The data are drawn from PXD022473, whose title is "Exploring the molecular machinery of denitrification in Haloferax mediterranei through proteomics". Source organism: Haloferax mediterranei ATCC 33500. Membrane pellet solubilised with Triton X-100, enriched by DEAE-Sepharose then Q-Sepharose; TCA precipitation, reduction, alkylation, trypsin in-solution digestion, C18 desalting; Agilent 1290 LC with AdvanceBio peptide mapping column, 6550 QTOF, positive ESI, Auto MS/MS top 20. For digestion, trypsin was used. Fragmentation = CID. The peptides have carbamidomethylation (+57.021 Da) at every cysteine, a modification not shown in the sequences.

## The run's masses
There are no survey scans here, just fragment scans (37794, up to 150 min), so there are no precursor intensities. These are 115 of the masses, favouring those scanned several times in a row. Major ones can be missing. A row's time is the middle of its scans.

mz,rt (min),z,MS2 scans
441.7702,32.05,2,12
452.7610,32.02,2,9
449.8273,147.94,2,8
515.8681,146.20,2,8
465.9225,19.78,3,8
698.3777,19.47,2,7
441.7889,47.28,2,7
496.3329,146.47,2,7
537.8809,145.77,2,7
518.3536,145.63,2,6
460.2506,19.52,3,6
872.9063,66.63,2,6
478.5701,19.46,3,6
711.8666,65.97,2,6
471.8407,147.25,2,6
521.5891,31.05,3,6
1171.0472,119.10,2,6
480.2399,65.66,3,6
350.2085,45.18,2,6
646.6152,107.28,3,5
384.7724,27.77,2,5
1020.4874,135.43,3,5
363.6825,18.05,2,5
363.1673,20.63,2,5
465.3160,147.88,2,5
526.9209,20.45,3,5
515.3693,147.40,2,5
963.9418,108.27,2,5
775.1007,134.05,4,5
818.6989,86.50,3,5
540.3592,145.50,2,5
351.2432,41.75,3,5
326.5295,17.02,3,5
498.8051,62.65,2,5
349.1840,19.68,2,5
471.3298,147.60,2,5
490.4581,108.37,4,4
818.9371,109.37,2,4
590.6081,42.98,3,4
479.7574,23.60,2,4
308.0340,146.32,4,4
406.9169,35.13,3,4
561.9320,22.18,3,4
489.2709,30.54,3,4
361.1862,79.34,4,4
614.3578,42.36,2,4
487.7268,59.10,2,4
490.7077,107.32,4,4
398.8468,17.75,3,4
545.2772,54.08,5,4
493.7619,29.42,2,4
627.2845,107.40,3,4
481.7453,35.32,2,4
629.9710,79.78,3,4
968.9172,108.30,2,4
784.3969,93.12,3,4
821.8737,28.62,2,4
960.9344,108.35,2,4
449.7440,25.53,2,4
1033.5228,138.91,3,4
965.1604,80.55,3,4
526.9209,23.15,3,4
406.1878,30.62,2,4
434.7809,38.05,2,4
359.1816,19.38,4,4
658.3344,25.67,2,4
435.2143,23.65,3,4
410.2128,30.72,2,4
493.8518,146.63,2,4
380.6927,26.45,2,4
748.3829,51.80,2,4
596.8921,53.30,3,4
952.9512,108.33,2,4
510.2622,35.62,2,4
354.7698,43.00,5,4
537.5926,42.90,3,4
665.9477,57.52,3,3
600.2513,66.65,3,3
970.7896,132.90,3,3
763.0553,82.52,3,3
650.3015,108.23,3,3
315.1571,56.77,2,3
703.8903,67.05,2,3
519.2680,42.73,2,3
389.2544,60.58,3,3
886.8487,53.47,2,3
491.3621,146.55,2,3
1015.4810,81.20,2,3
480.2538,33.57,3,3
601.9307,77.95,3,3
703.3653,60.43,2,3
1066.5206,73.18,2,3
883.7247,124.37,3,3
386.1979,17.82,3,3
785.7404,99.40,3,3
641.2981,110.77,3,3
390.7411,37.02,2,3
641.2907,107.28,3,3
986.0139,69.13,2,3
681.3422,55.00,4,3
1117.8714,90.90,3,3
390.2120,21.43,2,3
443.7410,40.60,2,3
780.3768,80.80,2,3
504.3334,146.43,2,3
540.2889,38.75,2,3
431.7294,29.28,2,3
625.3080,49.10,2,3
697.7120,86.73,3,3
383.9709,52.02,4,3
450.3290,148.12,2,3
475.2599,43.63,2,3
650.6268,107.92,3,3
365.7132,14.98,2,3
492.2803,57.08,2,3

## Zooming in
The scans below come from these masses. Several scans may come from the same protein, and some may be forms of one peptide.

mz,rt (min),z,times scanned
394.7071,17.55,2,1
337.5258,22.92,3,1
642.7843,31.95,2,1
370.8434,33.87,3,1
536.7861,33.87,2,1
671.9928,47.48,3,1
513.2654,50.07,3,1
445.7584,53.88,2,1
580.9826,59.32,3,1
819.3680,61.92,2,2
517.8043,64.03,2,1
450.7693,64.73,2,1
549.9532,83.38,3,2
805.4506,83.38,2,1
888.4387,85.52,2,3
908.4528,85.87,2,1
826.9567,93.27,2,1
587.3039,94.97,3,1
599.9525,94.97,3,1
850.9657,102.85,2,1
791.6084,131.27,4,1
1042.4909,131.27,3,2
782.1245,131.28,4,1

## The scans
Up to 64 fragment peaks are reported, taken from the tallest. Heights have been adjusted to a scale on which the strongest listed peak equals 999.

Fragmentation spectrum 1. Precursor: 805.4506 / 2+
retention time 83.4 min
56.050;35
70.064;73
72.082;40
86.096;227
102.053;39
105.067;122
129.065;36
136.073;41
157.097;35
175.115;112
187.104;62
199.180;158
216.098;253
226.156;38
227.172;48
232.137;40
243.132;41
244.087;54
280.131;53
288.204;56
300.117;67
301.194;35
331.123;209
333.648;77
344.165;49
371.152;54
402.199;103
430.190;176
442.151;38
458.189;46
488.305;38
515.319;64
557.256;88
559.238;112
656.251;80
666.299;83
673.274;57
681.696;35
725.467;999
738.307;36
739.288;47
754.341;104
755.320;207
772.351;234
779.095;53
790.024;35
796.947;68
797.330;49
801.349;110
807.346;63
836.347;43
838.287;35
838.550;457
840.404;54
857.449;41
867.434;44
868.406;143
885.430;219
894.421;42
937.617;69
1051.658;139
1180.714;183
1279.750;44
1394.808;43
Interpretation: SQDVENVIPIQVLR, probability 99%
Source protein: Cytochrome B (petA, I3R7V4)
Peaks accounted for: {"70.064": "imm. P", "72.082": "imm. V", "86.096": "imm. L/I", "102.053": "imm. E", "216.098": "b2", "288.204": "y2", "331.123": "b3", "402.199": "a4", "430.190": "b4", "458.189": "internal DVEN", "559.238": "b5", "656.251": "b6-NH3", "673.274": "b6", "725.467": "y6", "754.341": "b7-H2O", "755.320": "b7-NH3", "772.351": "b7", "796.947": "precursor-NH3^2+", "838.550": "y7", "867.434": "b8-H2O", "868.406": "b8-NH3", "885.430": "b8", "937.617": "y8", "1051.658": "y9", "1180.714": "y10", "1279.750": "y11", "1394.808": "y12"}

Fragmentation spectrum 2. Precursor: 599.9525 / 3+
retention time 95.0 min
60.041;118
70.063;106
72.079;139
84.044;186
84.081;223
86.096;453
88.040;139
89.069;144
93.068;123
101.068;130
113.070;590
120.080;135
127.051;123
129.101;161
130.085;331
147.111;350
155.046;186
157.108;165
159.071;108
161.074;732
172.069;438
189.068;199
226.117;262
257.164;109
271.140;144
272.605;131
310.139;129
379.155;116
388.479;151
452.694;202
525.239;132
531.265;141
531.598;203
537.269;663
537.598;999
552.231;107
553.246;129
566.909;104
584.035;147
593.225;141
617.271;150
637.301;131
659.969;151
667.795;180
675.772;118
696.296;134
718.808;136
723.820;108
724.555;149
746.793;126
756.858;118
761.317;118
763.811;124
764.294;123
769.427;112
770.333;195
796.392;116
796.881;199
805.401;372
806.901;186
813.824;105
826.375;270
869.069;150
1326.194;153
Interpretation: unknown

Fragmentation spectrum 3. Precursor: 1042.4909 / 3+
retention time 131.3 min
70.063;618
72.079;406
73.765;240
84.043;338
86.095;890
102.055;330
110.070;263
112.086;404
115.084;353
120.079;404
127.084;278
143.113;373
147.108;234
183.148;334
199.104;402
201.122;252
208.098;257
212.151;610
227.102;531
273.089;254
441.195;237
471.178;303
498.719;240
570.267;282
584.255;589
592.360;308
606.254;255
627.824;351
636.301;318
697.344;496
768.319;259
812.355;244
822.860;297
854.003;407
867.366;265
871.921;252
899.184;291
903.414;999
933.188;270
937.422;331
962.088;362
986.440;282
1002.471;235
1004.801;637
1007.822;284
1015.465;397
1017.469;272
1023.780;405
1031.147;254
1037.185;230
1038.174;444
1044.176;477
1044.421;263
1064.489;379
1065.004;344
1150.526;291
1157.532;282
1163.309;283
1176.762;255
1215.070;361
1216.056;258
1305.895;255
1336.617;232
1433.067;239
Interpretation: LPEDEIDSVVGVVENFEDHVPEWMANR, probability 90%
Source protein: Small ribosomal subunit protein uS13 (rps13P, I3R8A9)
Peaks accounted for: {"70.063": "imm. P", "72.079": "imm. V", "84.043": "imm. E-H2O", "86.095": "imm. L/I", "102.055": "imm. E", "110.070": "imm. H", "112.086": "imm. R-NH3", "120.079": "imm. F", "183.148": "a2", "570.267": "y9^2+", "584.255": "b5", "697.344": "b6", "812.355": "b7", "822.860": "y13^2+", "903.414": "y7", "986.440": "y16^2+", "1002.471": "y8", "1064.489": "y18^2+", "1157.532": "y20^2+", "1215.070": "y21^2+", "1216.056": "b22-H2O^2+"}

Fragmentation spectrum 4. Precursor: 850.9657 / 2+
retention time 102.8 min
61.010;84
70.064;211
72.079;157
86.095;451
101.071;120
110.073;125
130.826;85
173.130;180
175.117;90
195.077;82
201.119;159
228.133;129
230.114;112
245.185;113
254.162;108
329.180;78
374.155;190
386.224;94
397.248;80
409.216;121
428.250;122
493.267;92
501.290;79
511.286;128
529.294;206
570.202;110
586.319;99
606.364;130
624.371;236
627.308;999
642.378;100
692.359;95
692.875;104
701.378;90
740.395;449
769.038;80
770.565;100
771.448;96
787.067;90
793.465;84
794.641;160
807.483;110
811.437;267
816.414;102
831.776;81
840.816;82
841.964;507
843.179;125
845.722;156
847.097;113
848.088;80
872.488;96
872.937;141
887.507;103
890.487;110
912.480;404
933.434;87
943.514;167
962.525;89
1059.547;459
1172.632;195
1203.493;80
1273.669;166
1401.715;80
Interpretation: SIVQTLFTALPRPEE, probability 99%
Source protein: Cytochrome B (petA, I3R7V4)
Peaks accounted for: {"70.064": "imm. P", "72.079": "imm. V", "86.095": "imm. L/I", "101.071": "imm. Q", "173.130": "a2", "201.119": "b2", "228.133": "internal VQ", "230.114": "internal QT", "254.162": "internal PR", "329.180": "internal VQT", "374.155": "y3", "428.250": "b4", "511.286": "b5-H2O", "529.294": "b5", "624.371": "b6-H2O", "627.308": "y5", "642.378": "b6", "692.359": "y12-H2O^2+", "701.378": "y12^2+", "740.395": "y6", "771.448": "b7-H2O", "811.437": "y7", "841.964": "precursor-H2O^2+", "872.488": "b8-H2O", "890.487": "b8", "912.480": "y8", "943.514": "b9-H2O", "1059.547": "y9", "1172.632": "y10", "1273.669": "y11", "1401.715": "y12"}

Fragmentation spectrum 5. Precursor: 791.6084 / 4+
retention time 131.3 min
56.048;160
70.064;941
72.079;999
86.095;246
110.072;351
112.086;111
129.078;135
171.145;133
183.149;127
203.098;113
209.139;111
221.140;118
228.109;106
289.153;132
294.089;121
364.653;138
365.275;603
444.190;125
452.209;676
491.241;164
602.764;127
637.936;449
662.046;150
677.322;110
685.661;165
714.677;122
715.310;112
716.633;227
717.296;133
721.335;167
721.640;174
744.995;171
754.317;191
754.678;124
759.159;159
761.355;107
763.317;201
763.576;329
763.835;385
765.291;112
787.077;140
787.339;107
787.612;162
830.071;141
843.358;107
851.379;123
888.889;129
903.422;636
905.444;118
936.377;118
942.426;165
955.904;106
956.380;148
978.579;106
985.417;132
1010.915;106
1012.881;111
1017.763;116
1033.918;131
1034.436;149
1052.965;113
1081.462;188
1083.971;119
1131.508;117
Interpretation: LPEDEIDSVVGVVENFEDHVPEWMANR plus a calcium ion in place of two protons (+37.947 Da), site not determined, probability 40%
Source protein: Small ribosomal subunit protein uS13 (rps13P, I3R8A9), if the peptide is right
Peaks accounted for: {"70.064": "imm. P", "72.079": "imm. V", "86.095": "imm. L/I", "110.072": "imm. H", "112.086": "imm. R-NH3", "183.149": "a2", "452.209": "y7^2+", "491.241": "y4", "677.322": "y5", "787.339": "precursor-NH3^4+", "903.422": "y7", "955.904": "y15^2+", "1033.918": "y17^2+", "1081.462": "b19^2+"}

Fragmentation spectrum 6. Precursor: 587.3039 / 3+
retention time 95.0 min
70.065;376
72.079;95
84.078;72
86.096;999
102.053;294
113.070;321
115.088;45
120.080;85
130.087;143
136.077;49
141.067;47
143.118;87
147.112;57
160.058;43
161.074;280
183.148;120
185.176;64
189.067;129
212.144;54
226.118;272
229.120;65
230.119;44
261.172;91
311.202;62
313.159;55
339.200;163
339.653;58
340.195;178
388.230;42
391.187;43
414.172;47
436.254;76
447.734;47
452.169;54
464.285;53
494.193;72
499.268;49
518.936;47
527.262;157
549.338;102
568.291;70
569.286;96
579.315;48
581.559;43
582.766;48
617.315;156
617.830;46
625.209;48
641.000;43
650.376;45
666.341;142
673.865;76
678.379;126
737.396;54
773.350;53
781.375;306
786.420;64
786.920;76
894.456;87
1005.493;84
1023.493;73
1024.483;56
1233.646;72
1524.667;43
Interpretation: GMPQIPIEIDSDGFIK, probability 99%
Source protein: Cytochrome B (petA, I3R7V4)
Peaks accounted for: {"70.065": "imm. P", "86.096": "imm. L/I", "102.053": "imm. E", "120.080": "imm. F", "130.087": "y1-NH3", "147.112": "y1", "161.074": "a2", "189.067": "b2", "226.118": "internal PQ", "339.200": "internal PQI", "391.187": "y7^2+", "436.254": "internal PQIP", "447.734": "y8^2+", "464.285": "y4", "499.268": "a5", "527.262": "b5", "549.338": "internal PQIPI", "568.291": "y15^3+", "579.315": "y5", "617.315": "y11^2+", "666.341": "y6", "673.865": "y12^2+", "678.379": "internal PQIPIE", "737.396": "b7", "781.375": "y7", "786.420": "y14^2+", "786.920": "y14^2+ 13C", "894.456": "y8", "1005.493": "y9-H2O", "1023.493": "y9", "1233.646": "y11"}

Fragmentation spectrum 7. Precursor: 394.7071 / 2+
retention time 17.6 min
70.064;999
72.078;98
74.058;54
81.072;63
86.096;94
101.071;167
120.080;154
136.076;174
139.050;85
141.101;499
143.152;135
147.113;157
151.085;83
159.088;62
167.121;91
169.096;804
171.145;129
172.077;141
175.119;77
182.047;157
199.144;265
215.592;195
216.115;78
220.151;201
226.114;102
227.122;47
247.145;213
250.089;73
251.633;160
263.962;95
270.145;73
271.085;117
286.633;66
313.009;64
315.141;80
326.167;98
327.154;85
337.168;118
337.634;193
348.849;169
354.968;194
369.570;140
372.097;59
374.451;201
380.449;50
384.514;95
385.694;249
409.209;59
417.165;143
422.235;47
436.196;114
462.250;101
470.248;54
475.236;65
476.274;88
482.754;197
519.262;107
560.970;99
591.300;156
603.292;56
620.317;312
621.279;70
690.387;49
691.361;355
Interpretation: PATGTWR, probability 95%
Source protein: Cytochrome B (petA, I3R7V4)
Peaks accounted for: {"70.064": "imm. P", "141.101": "a2", "151.085": "b2-H2O", "169.096": "b2", "175.119": "y1", "270.145": "b3", "337.168": "y6-H2O^2+", "385.694": "precursor-H2O^2+", "462.250": "y3", "519.262": "y4", "603.292": "y5-NH3", "620.317": "y5", "691.361": "y6"}

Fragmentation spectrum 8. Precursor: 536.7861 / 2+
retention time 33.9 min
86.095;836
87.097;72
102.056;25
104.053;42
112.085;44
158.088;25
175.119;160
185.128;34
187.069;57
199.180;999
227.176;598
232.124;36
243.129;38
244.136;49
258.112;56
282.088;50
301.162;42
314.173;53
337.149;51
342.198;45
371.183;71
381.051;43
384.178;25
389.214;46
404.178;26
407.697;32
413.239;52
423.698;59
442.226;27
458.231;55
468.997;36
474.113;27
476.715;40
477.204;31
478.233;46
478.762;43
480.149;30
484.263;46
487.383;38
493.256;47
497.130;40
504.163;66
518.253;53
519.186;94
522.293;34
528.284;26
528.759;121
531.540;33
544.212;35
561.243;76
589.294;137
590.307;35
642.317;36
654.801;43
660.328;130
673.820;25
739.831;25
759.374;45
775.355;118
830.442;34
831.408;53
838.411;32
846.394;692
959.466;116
Interpretation: IIADAAEVDR, probability 99%
Source protein: Small ribosomal subunit protein uS13 (rps13P, I3R8A9)
Peaks accounted for: {"86.095": "imm. L/I", "102.056": "imm. E", "112.085": "imm. R-NH3", "175.119": "y1", "185.128": "internal IA", "187.069": "internal AD", "199.180": "a2", "227.176": "b2", "389.214": "y3", "413.239": "b4", "423.698": "y8^2+", "518.253": "y4", "589.294": "y5", "642.317": "y6-H2O", "660.328": "y6", "775.355": "y7", "846.394": "y8", "959.466": "y9"}

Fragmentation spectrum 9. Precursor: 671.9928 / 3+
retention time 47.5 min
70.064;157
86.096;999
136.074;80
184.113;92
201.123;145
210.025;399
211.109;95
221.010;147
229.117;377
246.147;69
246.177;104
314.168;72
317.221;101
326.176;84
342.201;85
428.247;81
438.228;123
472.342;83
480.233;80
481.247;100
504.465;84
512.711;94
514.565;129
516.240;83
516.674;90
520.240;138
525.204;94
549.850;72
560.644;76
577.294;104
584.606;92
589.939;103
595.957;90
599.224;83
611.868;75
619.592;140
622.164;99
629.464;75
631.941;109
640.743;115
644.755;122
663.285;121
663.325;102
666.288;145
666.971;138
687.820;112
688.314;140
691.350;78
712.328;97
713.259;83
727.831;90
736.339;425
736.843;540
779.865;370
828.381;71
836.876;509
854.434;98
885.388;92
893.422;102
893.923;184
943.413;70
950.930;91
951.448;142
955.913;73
Interpretation: LDLNSPVEDDEVQDNRR, probability 90%
Source protein: Phosphoglycerate kinase (pgk, I3R1S1)
Peaks accounted for: {"70.064": "imm. P", "86.096": "imm. L/I", "201.123": "a2", "211.109": "b2-H2O", "229.117": "b2", "342.201": "b3", "438.228": "b4-H2O", "516.240": "y8^2+", "687.820": "y11^2+", "727.831": "y12-NH3^2+", "736.339": "y12^2+", "736.843": "y12^2+ 13C", "836.876": "y14^2+", "893.422": "y15^2+", "893.923": "y15^2+ 13C", "950.930": "y16^2+"}

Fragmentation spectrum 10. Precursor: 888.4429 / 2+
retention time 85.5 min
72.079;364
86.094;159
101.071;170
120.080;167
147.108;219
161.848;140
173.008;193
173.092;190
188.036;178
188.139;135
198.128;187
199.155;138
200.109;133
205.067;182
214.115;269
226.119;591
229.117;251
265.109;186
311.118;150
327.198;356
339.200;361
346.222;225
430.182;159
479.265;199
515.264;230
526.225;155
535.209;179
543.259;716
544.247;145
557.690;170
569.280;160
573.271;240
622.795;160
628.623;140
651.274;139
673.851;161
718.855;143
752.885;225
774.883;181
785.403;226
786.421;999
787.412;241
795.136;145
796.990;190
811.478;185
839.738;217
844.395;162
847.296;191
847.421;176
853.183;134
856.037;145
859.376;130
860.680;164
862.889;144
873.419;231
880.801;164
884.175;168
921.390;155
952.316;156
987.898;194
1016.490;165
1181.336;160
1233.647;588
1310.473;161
Against scan 6, the neutral mass is about 15.98 Da heavier. Shared peaks include that scan's y11, y12^2+ and y14^2+.
Interpretation: GM(+15.99)PQIPIEIDSDGFIK, probability 60%
Source protein: Cytochrome B (petA, I3R7V4), if the peptide is right
Peaks accounted for: {"86.094": "imm. L/I", "101.071": "imm. Q", "120.080": "imm. F", "205.067": "b2", "430.182": "b4", "479.265": "b5-CH4SO", "515.264": "a5", "526.225": "b5-NH3", "543.259": "b5", "673.851": "y12^2+", "786.421": "y14^2+", "1233.647": "y11"}

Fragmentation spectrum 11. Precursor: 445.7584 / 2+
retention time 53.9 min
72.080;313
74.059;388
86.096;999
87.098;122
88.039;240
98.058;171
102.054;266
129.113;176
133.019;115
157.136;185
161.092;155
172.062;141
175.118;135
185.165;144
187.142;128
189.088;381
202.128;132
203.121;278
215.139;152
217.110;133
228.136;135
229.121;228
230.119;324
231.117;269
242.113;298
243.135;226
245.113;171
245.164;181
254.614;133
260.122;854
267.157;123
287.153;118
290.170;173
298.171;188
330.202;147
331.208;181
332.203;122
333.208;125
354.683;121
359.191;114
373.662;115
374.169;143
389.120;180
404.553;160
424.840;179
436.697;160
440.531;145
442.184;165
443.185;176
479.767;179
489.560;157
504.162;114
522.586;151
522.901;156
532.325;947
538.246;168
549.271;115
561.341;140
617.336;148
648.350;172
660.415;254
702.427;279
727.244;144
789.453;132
Interpretation: TSAVPLFR, probability 95%
Source protein: Alanine--glyoxylate aminotransferase family protein (agxT, I3R8X2)
Peaks accounted for: {"72.080": "imm. V", "74.059": "a1", "86.096": "imm. L/I", "87.098": "imm. L/I 13C", "129.113": "imm. R", "161.092": "a2", "175.118": "y1", "189.088": "b2", "242.113": "b3-H2O", "260.122": "b3", "359.191": "b4", "532.325": "y4", "702.427": "y6", "789.453": "y7"}

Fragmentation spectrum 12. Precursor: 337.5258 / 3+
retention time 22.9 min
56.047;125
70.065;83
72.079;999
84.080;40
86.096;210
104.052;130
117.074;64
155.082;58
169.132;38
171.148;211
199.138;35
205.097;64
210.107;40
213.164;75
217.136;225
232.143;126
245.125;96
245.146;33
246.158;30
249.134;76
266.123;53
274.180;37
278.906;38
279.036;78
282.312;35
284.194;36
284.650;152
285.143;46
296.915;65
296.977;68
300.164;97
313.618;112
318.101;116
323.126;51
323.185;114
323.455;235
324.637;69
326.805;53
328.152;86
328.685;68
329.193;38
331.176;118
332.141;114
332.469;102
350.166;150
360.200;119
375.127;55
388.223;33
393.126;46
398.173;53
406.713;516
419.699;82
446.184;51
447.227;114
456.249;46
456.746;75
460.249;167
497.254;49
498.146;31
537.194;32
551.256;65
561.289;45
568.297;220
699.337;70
Interpretation: VVLMAHQGR, probability 99%
Source protein: Phosphoglycerate kinase (pgk, I3R1S1)
Peaks accounted for: {"72.079": "imm. V", "86.096": "imm. L/I", "104.052": "imm. M", "171.148": "a2", "232.143": "y2", "249.134": "y4^2+", "266.123": "internal HQ", "284.650": "y5^2+", "360.200": "y3", "406.713": "y7^2+", "456.249": "y8^2+", "497.254": "y4", "568.297": "y5", "699.337": "y6"}

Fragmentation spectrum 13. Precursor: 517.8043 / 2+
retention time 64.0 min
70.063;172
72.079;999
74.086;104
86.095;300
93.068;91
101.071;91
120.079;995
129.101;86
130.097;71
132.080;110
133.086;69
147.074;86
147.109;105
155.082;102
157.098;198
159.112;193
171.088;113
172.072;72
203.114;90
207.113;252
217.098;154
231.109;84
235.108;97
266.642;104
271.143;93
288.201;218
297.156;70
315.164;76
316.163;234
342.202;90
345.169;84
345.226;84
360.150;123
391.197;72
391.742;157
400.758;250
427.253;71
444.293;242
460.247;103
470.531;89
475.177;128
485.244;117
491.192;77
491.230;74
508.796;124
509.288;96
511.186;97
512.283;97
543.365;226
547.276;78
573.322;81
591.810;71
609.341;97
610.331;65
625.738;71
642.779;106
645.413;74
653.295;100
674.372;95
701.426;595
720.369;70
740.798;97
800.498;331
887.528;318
Interpretation: FSVGTVGVLR, probability 99%
Source protein: Phosphoglycerate kinase (pgk, I3R1S1)
Peaks accounted for: {"72.079": "imm. V", "86.095": "imm. L/I", "120.079": "imm. F", "129.101": "internal VG-CO", "157.098": "internal VG", "207.113": "a2", "217.098": "b2-H2O", "235.108": "b2", "288.201": "y2", "315.164": "internal GTVG", "316.163": "b3-H2O", "391.197": "b4", "391.742": "y8-H2O^2+", "400.758": "y8^2+", "444.293": "y4", "508.796": "precursor-H2O^2+", "509.288": "precursor-NH3^2+", "543.365": "y5", "701.426": "y7", "800.498": "y8", "887.528": "y9"}

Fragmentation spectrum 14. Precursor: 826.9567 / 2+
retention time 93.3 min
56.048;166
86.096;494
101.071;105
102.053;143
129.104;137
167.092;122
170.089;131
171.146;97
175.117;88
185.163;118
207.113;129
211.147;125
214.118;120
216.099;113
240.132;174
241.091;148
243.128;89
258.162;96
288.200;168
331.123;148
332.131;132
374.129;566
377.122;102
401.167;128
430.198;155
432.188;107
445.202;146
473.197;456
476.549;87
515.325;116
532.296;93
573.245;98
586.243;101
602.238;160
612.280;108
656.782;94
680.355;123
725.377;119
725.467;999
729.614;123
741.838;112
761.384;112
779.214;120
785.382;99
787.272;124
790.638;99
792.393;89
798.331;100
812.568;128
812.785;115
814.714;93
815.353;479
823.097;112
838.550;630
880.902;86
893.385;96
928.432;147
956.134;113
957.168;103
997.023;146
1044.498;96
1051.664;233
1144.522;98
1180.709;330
Relative to scan 1, this peptide measures about 43.01 Da heavier. Shared peaks include that scan's y2, y6, y7, y9 and y10. Moved by the same mass: scan 1's b3 to 374.129, b4 to 473.197, b5 to 602.238, b7 to 815.353, b8 to 928.432.
Interpretation: (+43.01)-SQDVENVIPIQVLR, probability 90%
Source protein: Cytochrome B (petA, I3R7V4)
Peaks accounted for: {"86.096": "imm. L/I", "101.071": "imm. Q", "102.053": "imm. E", "175.117": "y1", "214.118": "internal NV", "241.091": "b2-H2O", "288.200": "y2", "374.129": "b3", "445.202": "a4", "473.197": "b4", "515.325": "y4", "602.238": "b5", "725.467": "y6", "798.331": "b7-NH3", "815.353": "b7", "838.550": "y7", "928.432": "b8", "1051.664": "y9", "1180.709": "y10"}

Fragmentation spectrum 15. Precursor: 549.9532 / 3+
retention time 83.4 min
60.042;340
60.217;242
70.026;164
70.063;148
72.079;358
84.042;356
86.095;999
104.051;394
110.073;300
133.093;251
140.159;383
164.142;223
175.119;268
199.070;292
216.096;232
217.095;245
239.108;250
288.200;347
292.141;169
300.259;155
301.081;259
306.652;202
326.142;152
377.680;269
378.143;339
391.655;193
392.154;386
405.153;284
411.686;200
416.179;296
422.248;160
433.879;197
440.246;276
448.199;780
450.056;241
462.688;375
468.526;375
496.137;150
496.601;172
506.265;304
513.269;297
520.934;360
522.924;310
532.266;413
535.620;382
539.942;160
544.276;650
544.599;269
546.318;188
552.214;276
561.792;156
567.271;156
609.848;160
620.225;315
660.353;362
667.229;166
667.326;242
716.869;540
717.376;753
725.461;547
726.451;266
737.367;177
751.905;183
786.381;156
Interpretation: SQDVENVIPIQVLR with a calcium ion in place of two protons (+37.947 Da) (unlocalised), probability 25%
Source protein: Cytochrome B (petA, I3R7V4), if the peptide is right
Peaks accounted for: {"70.063": "imm. P", "72.079": "imm. V", "84.042": "imm. Q-NH3", "86.095": "imm. L/I", "175.119": "y1", "199.070": "b2-NH3", "216.096": "b2", "288.200": "y2", "520.934": "y13^3+", "544.276": "precursor-NH3^3+", "716.869": "y12^2+", "717.376": "y12^2+ 13C", "725.461": "y6"}

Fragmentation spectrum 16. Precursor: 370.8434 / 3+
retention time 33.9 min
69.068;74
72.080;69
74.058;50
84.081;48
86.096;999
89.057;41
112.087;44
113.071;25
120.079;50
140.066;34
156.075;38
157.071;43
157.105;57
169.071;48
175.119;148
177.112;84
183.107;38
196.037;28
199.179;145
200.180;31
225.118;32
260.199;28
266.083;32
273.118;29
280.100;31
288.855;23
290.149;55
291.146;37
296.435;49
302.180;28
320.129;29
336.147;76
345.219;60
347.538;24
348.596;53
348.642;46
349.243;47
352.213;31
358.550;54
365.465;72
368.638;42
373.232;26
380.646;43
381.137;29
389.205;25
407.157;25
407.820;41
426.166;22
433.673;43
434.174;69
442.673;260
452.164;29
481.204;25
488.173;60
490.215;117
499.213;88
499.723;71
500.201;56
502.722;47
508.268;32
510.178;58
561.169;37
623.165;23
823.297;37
Interpretation: IIADAAEVDR and a calcium ion in place of two protons (+37.947 Da), position not fixed by the fragments, probability 90%
Source protein: Small ribosomal subunit protein uS13 (rps13P, I3R8A9)
Peaks accounted for: {"72.080": "imm. V", "86.096": "imm. L/I", "112.087": "imm. R-NH3", "175.119": "y1", "199.179": "a2", "273.118": "y2-NH3", "290.149": "y2", "407.157": "y7^2+", "433.673": "y8-H2O^2+", "442.673": "y8^2+", "490.215": "y9-H2O^2+", "499.213": "y9^2+"}

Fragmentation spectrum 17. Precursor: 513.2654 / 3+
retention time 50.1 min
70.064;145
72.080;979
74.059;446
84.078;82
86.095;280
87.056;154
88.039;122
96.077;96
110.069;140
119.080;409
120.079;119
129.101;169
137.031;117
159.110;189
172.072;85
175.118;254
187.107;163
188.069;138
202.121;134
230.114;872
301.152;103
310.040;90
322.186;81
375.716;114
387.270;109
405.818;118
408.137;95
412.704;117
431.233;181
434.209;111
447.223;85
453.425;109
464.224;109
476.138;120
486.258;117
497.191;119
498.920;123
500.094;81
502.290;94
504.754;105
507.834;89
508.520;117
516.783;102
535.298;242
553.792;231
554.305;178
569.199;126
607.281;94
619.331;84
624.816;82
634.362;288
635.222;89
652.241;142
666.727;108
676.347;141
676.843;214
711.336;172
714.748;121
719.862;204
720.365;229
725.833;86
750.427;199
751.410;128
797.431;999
Interpretation: VSNMGGLEPEHIVR, probability 99%
Source protein: Alanine--glyoxylate aminotransferase family protein (agxT, I3R8X2)
Peaks accounted for: {"70.064": "imm. P", "72.080": "imm. V", "86.095": "imm. L/I", "87.056": "imm. N", "110.069": "imm. H", "159.110": "a2", "175.118": "y1", "187.107": "b2", "301.152": "b3", "375.716": "y6^2+", "387.270": "y3", "431.233": "y7-H2O^2+", "516.783": "y9-NH3^2+", "553.792": "y10^2+", "619.331": "y11^2+", "676.347": "y12^2+", "676.843": "y12^2+ 13C", "711.336": "y13-NH3^2+", "719.862": "y13^2+", "720.365": "y13^2+ 13C", "750.427": "y6"}

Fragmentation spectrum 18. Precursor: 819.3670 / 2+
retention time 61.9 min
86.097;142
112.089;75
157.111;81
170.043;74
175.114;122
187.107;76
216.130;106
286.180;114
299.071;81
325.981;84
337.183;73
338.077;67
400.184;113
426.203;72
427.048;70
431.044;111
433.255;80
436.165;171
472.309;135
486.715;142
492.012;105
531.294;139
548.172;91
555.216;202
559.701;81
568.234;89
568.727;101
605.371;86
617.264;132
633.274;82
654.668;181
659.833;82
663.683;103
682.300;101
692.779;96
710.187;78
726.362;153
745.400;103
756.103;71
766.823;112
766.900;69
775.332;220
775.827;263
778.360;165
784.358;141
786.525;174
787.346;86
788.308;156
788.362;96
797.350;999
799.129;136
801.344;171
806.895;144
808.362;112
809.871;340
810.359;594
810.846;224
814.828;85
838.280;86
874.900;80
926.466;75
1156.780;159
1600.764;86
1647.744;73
Interpretation: unassigned

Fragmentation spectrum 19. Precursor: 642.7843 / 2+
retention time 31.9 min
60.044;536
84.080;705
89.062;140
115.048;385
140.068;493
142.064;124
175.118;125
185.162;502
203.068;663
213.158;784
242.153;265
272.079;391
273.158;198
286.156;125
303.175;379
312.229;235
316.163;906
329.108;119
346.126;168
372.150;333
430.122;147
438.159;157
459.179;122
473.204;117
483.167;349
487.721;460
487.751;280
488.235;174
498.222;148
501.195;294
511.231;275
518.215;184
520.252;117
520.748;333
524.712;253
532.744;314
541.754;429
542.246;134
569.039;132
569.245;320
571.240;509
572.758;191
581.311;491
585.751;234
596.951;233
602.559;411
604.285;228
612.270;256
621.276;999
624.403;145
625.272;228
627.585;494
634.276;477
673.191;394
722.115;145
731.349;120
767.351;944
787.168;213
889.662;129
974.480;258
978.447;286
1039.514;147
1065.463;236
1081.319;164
Interpretation: SDSGK(+43.01)YDWQR, probability 90%
Source protein: Cytochrome B (petA, I3R7V4)
Peaks accounted for: {"60.044": "a1", "175.118": "y1", "203.068": "b2", "286.156": "y2-NH3", "303.175": "y2", "316.163": "internal SGK(+43.01)", "329.108": "b4-H2O", "501.195": "b5-NH3", "518.215": "b5", "532.744": "y8-H2O^2+", "541.754": "y8^2+", "604.285": "y4", "634.276": "precursor-NH3^2+", "767.351": "y5", "978.447": "y7-NH3", "1065.463": "y8-NH3"}

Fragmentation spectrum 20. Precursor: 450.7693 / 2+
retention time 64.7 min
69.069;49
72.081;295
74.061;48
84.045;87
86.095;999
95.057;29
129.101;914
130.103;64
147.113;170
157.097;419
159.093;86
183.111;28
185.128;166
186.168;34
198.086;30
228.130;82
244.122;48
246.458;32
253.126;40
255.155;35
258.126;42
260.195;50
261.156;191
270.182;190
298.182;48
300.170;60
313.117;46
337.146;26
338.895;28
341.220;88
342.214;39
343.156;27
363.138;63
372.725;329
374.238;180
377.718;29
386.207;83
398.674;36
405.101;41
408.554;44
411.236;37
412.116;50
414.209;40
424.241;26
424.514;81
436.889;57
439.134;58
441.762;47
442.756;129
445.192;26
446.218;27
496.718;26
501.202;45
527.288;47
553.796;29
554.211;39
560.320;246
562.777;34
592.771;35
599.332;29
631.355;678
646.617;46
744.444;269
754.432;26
Interpretation: GVIAWLNK, probability 99%
Source protein: Cytochrome B (petA, I3R7V4)
Peaks accounted for: {"72.081": "imm. V", "86.095": "imm. L/I", "129.101": "a2", "130.103": "a2 13C", "147.113": "y1", "157.097": "b2", "159.093": "imm. W", "185.128": "internal IA", "258.126": "internal AW", "261.156": "y2", "270.182": "b3", "300.170": "internal WL", "341.220": "b4", "372.725": "y6^2+", "374.238": "y3", "441.762": "precursor-H2O^2+", "527.288": "b5", "560.320": "y4", "631.355": "y5", "744.444": "y6", "754.432": "b7"}

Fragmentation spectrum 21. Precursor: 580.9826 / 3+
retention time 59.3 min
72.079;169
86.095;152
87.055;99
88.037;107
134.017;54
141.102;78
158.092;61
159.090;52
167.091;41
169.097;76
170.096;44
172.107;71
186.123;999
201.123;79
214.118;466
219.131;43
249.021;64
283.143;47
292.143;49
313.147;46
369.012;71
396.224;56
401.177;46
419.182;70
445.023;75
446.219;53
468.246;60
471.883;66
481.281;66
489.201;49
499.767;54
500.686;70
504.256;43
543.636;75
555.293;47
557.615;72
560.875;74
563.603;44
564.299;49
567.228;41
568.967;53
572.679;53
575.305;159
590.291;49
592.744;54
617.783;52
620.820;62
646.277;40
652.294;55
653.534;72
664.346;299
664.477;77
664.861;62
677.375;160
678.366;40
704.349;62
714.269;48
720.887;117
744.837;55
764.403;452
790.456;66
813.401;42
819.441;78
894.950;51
Interpretation: NVSISGGQAHLGGQIFR, probability 90%
Source protein: Alanine--glyoxylate aminotransferase family protein (agxT, I3R8X2)
Peaks accounted for: {"72.079": "imm. V", "86.095": "imm. L/I", "87.055": "a1", "158.092": "y1-NH3", "186.123": "a2", "201.123": "internal SI", "214.118": "b2", "396.224": "b4-H2O", "555.293": "y10-NH3^2+", "575.305": "precursor-NH3^3+", "664.346": "y13^2+", "677.375": "y6", "720.887": "y14^2+", "764.403": "y15^2+", "790.456": "y7"}

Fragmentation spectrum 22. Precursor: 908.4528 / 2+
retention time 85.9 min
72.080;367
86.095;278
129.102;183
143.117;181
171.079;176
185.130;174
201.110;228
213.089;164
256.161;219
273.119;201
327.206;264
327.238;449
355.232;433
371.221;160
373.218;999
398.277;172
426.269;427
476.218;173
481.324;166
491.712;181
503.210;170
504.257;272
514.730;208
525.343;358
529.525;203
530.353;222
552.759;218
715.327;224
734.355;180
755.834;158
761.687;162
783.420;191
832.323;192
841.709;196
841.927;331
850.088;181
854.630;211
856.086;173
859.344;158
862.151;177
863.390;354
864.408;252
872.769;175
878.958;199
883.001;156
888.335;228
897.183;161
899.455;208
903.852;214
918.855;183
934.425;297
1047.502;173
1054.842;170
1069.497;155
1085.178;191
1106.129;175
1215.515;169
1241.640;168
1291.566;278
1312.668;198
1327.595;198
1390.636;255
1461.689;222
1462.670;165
Interpretation: ALAVAVEDIAEETMPTR, probability 90%
Source protein: Alanine--glyoxylate aminotransferase family protein (agxT, I3R8X2)
Peaks accounted for: {"72.080": "imm. V", "86.095": "imm. L/I", "185.130": "b2", "256.161": "b3", "327.238": "a4", "355.232": "b4", "373.218": "y3", "398.277": "a5", "426.269": "b5", "504.257": "y4", "525.343": "b6", "734.355": "y6", "863.390": "y7", "899.455": "precursor-H2O^2+", "934.425": "y8", "1047.502": "y9", "1291.566": "y11", "1312.668": "b13", "1390.636": "y12", "1461.689": "y13"}

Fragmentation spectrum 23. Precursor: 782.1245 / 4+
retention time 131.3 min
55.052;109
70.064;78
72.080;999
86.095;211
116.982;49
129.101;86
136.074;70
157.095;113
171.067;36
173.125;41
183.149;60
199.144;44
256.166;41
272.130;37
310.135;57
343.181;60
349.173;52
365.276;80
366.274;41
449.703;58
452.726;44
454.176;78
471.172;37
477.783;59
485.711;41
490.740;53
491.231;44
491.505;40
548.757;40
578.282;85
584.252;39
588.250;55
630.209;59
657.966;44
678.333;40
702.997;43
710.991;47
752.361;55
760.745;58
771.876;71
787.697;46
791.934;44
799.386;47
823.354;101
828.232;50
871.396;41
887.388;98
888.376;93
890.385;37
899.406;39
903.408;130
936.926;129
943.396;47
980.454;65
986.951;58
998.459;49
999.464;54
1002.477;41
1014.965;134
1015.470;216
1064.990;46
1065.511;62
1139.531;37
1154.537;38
The same neutral mass as scan 3, at another charge and at about the same time. The peaks in common include that scan's b5, y7 and y8.
Interpretation: LPEDEIDSVVGVVENFEDHVPEWMANR, probability 90%
Source protein: Small ribosomal subunit protein uS13 (rps13P, I3R8A9)
Peaks accounted for: {"70.064": "imm. P", "72.080": "imm. V", "86.095": "imm. L/I", "129.101": "internal VG-CO", "157.095": "internal VG", "183.149": "a2", "199.144": "internal VV", "272.130": "y2-NH3", "471.172": "internal PEDE", "491.231": "y4", "584.252": "b5", "657.966": "y16^3+", "871.396": "a8", "887.388": "y14^2+", "899.406": "b8", "903.408": "y7", "936.926": "y15^2+", "980.454": "b9-H2O", "998.459": "b9", "999.464": "b9 13C", "1002.477": "y8", "1014.965": "y17^2+", "1015.470": "y17^2+ 13C", "1139.531": "y9", "1154.537": "b11"}

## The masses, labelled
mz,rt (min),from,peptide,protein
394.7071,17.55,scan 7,PATGTWR,petA
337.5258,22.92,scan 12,VVLMAHQGR,pgk
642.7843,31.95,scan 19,SDSGK(+43.01)YDWQR,petA
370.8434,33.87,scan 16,IIADAAEVDR + a calcium ion in place of two protons (+37.947 Da) (site open),rps13P
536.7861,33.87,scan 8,IIADAAEVDR,rps13P
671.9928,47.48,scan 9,LDLNSPVEDDEVQDNRR,pgk
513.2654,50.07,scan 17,VSNMGGLEPEHIVR,agxT
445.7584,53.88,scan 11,TSAVPLFR,agxT
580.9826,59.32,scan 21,NVSISGGQAHLGGQIFR,agxT
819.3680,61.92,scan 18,unknown,-
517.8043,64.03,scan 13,FSVGTVGVLR,pgk
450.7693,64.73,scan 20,GVIAWLNK,petA
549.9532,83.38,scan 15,SQDVENVIPIQVLR + a calcium ion in place of two protons (+37.947 Da) (site open) (only a guess),"petA, if the peptide is right"
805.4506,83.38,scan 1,SQDVENVIPIQVLR,petA
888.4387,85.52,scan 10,GM(+15.99)PQIPIEIDSDGFIK (uncertain),"petA, if the peptide is right"
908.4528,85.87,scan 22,ALAVAVEDIAEETMPTR,agxT
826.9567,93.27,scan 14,(+43.01)-SQDVENVIPIQVLR,petA
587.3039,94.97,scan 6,GMPQIPIEIDSDGFIK,petA
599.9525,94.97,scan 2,unknown,-
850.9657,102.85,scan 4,SIVQTLFTALPRPEE,petA
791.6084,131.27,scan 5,LPEDEIDSVVGVVENFEDHVPEWMANR with a calcium ion in place of two protons (+37.947 Da) (unlocalised) (only a guess),"rps13P, if the peptide is right"
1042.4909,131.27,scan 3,LPEDEIDSVVGVVENFEDHVPEWMANR,rps13P
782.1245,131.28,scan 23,LPEDEIDSVVGVVENFEDHVPEWMANR,rps13P

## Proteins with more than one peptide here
- Scans 1, 4, 6, 7, 14, 19 and 20: 6 peptides of Cytochrome B (petA, I3R7V4). These scans cover residues 66-81, 140-149, 181-201, 222-229 and 267-281 of its 281 residues. Scans 10 and 15 may belong here too.
- Scans 3, 8, 16 and 23: 2 peptides of Small ribosomal subunit protein uS13 (rps13P, I3R8A9). These scans cover residues 51-60 and 67-93 of its 166 residues. Scan 5 may belong here too.
- Scans 9, 12 and 13: 3 peptides of Phosphoglycerate kinase (pgk, I3R1S1). These scans cover residues 18-34, 52-60 and 334-343 of its 399 residues.
- Scans 11, 17, 21 and 22: 4 peptides of Alanine--glyoxylate aminotransferase family protein (agxT, I3R8X2). These scans cover residues 245-269 and 330-360 of its 392 residues.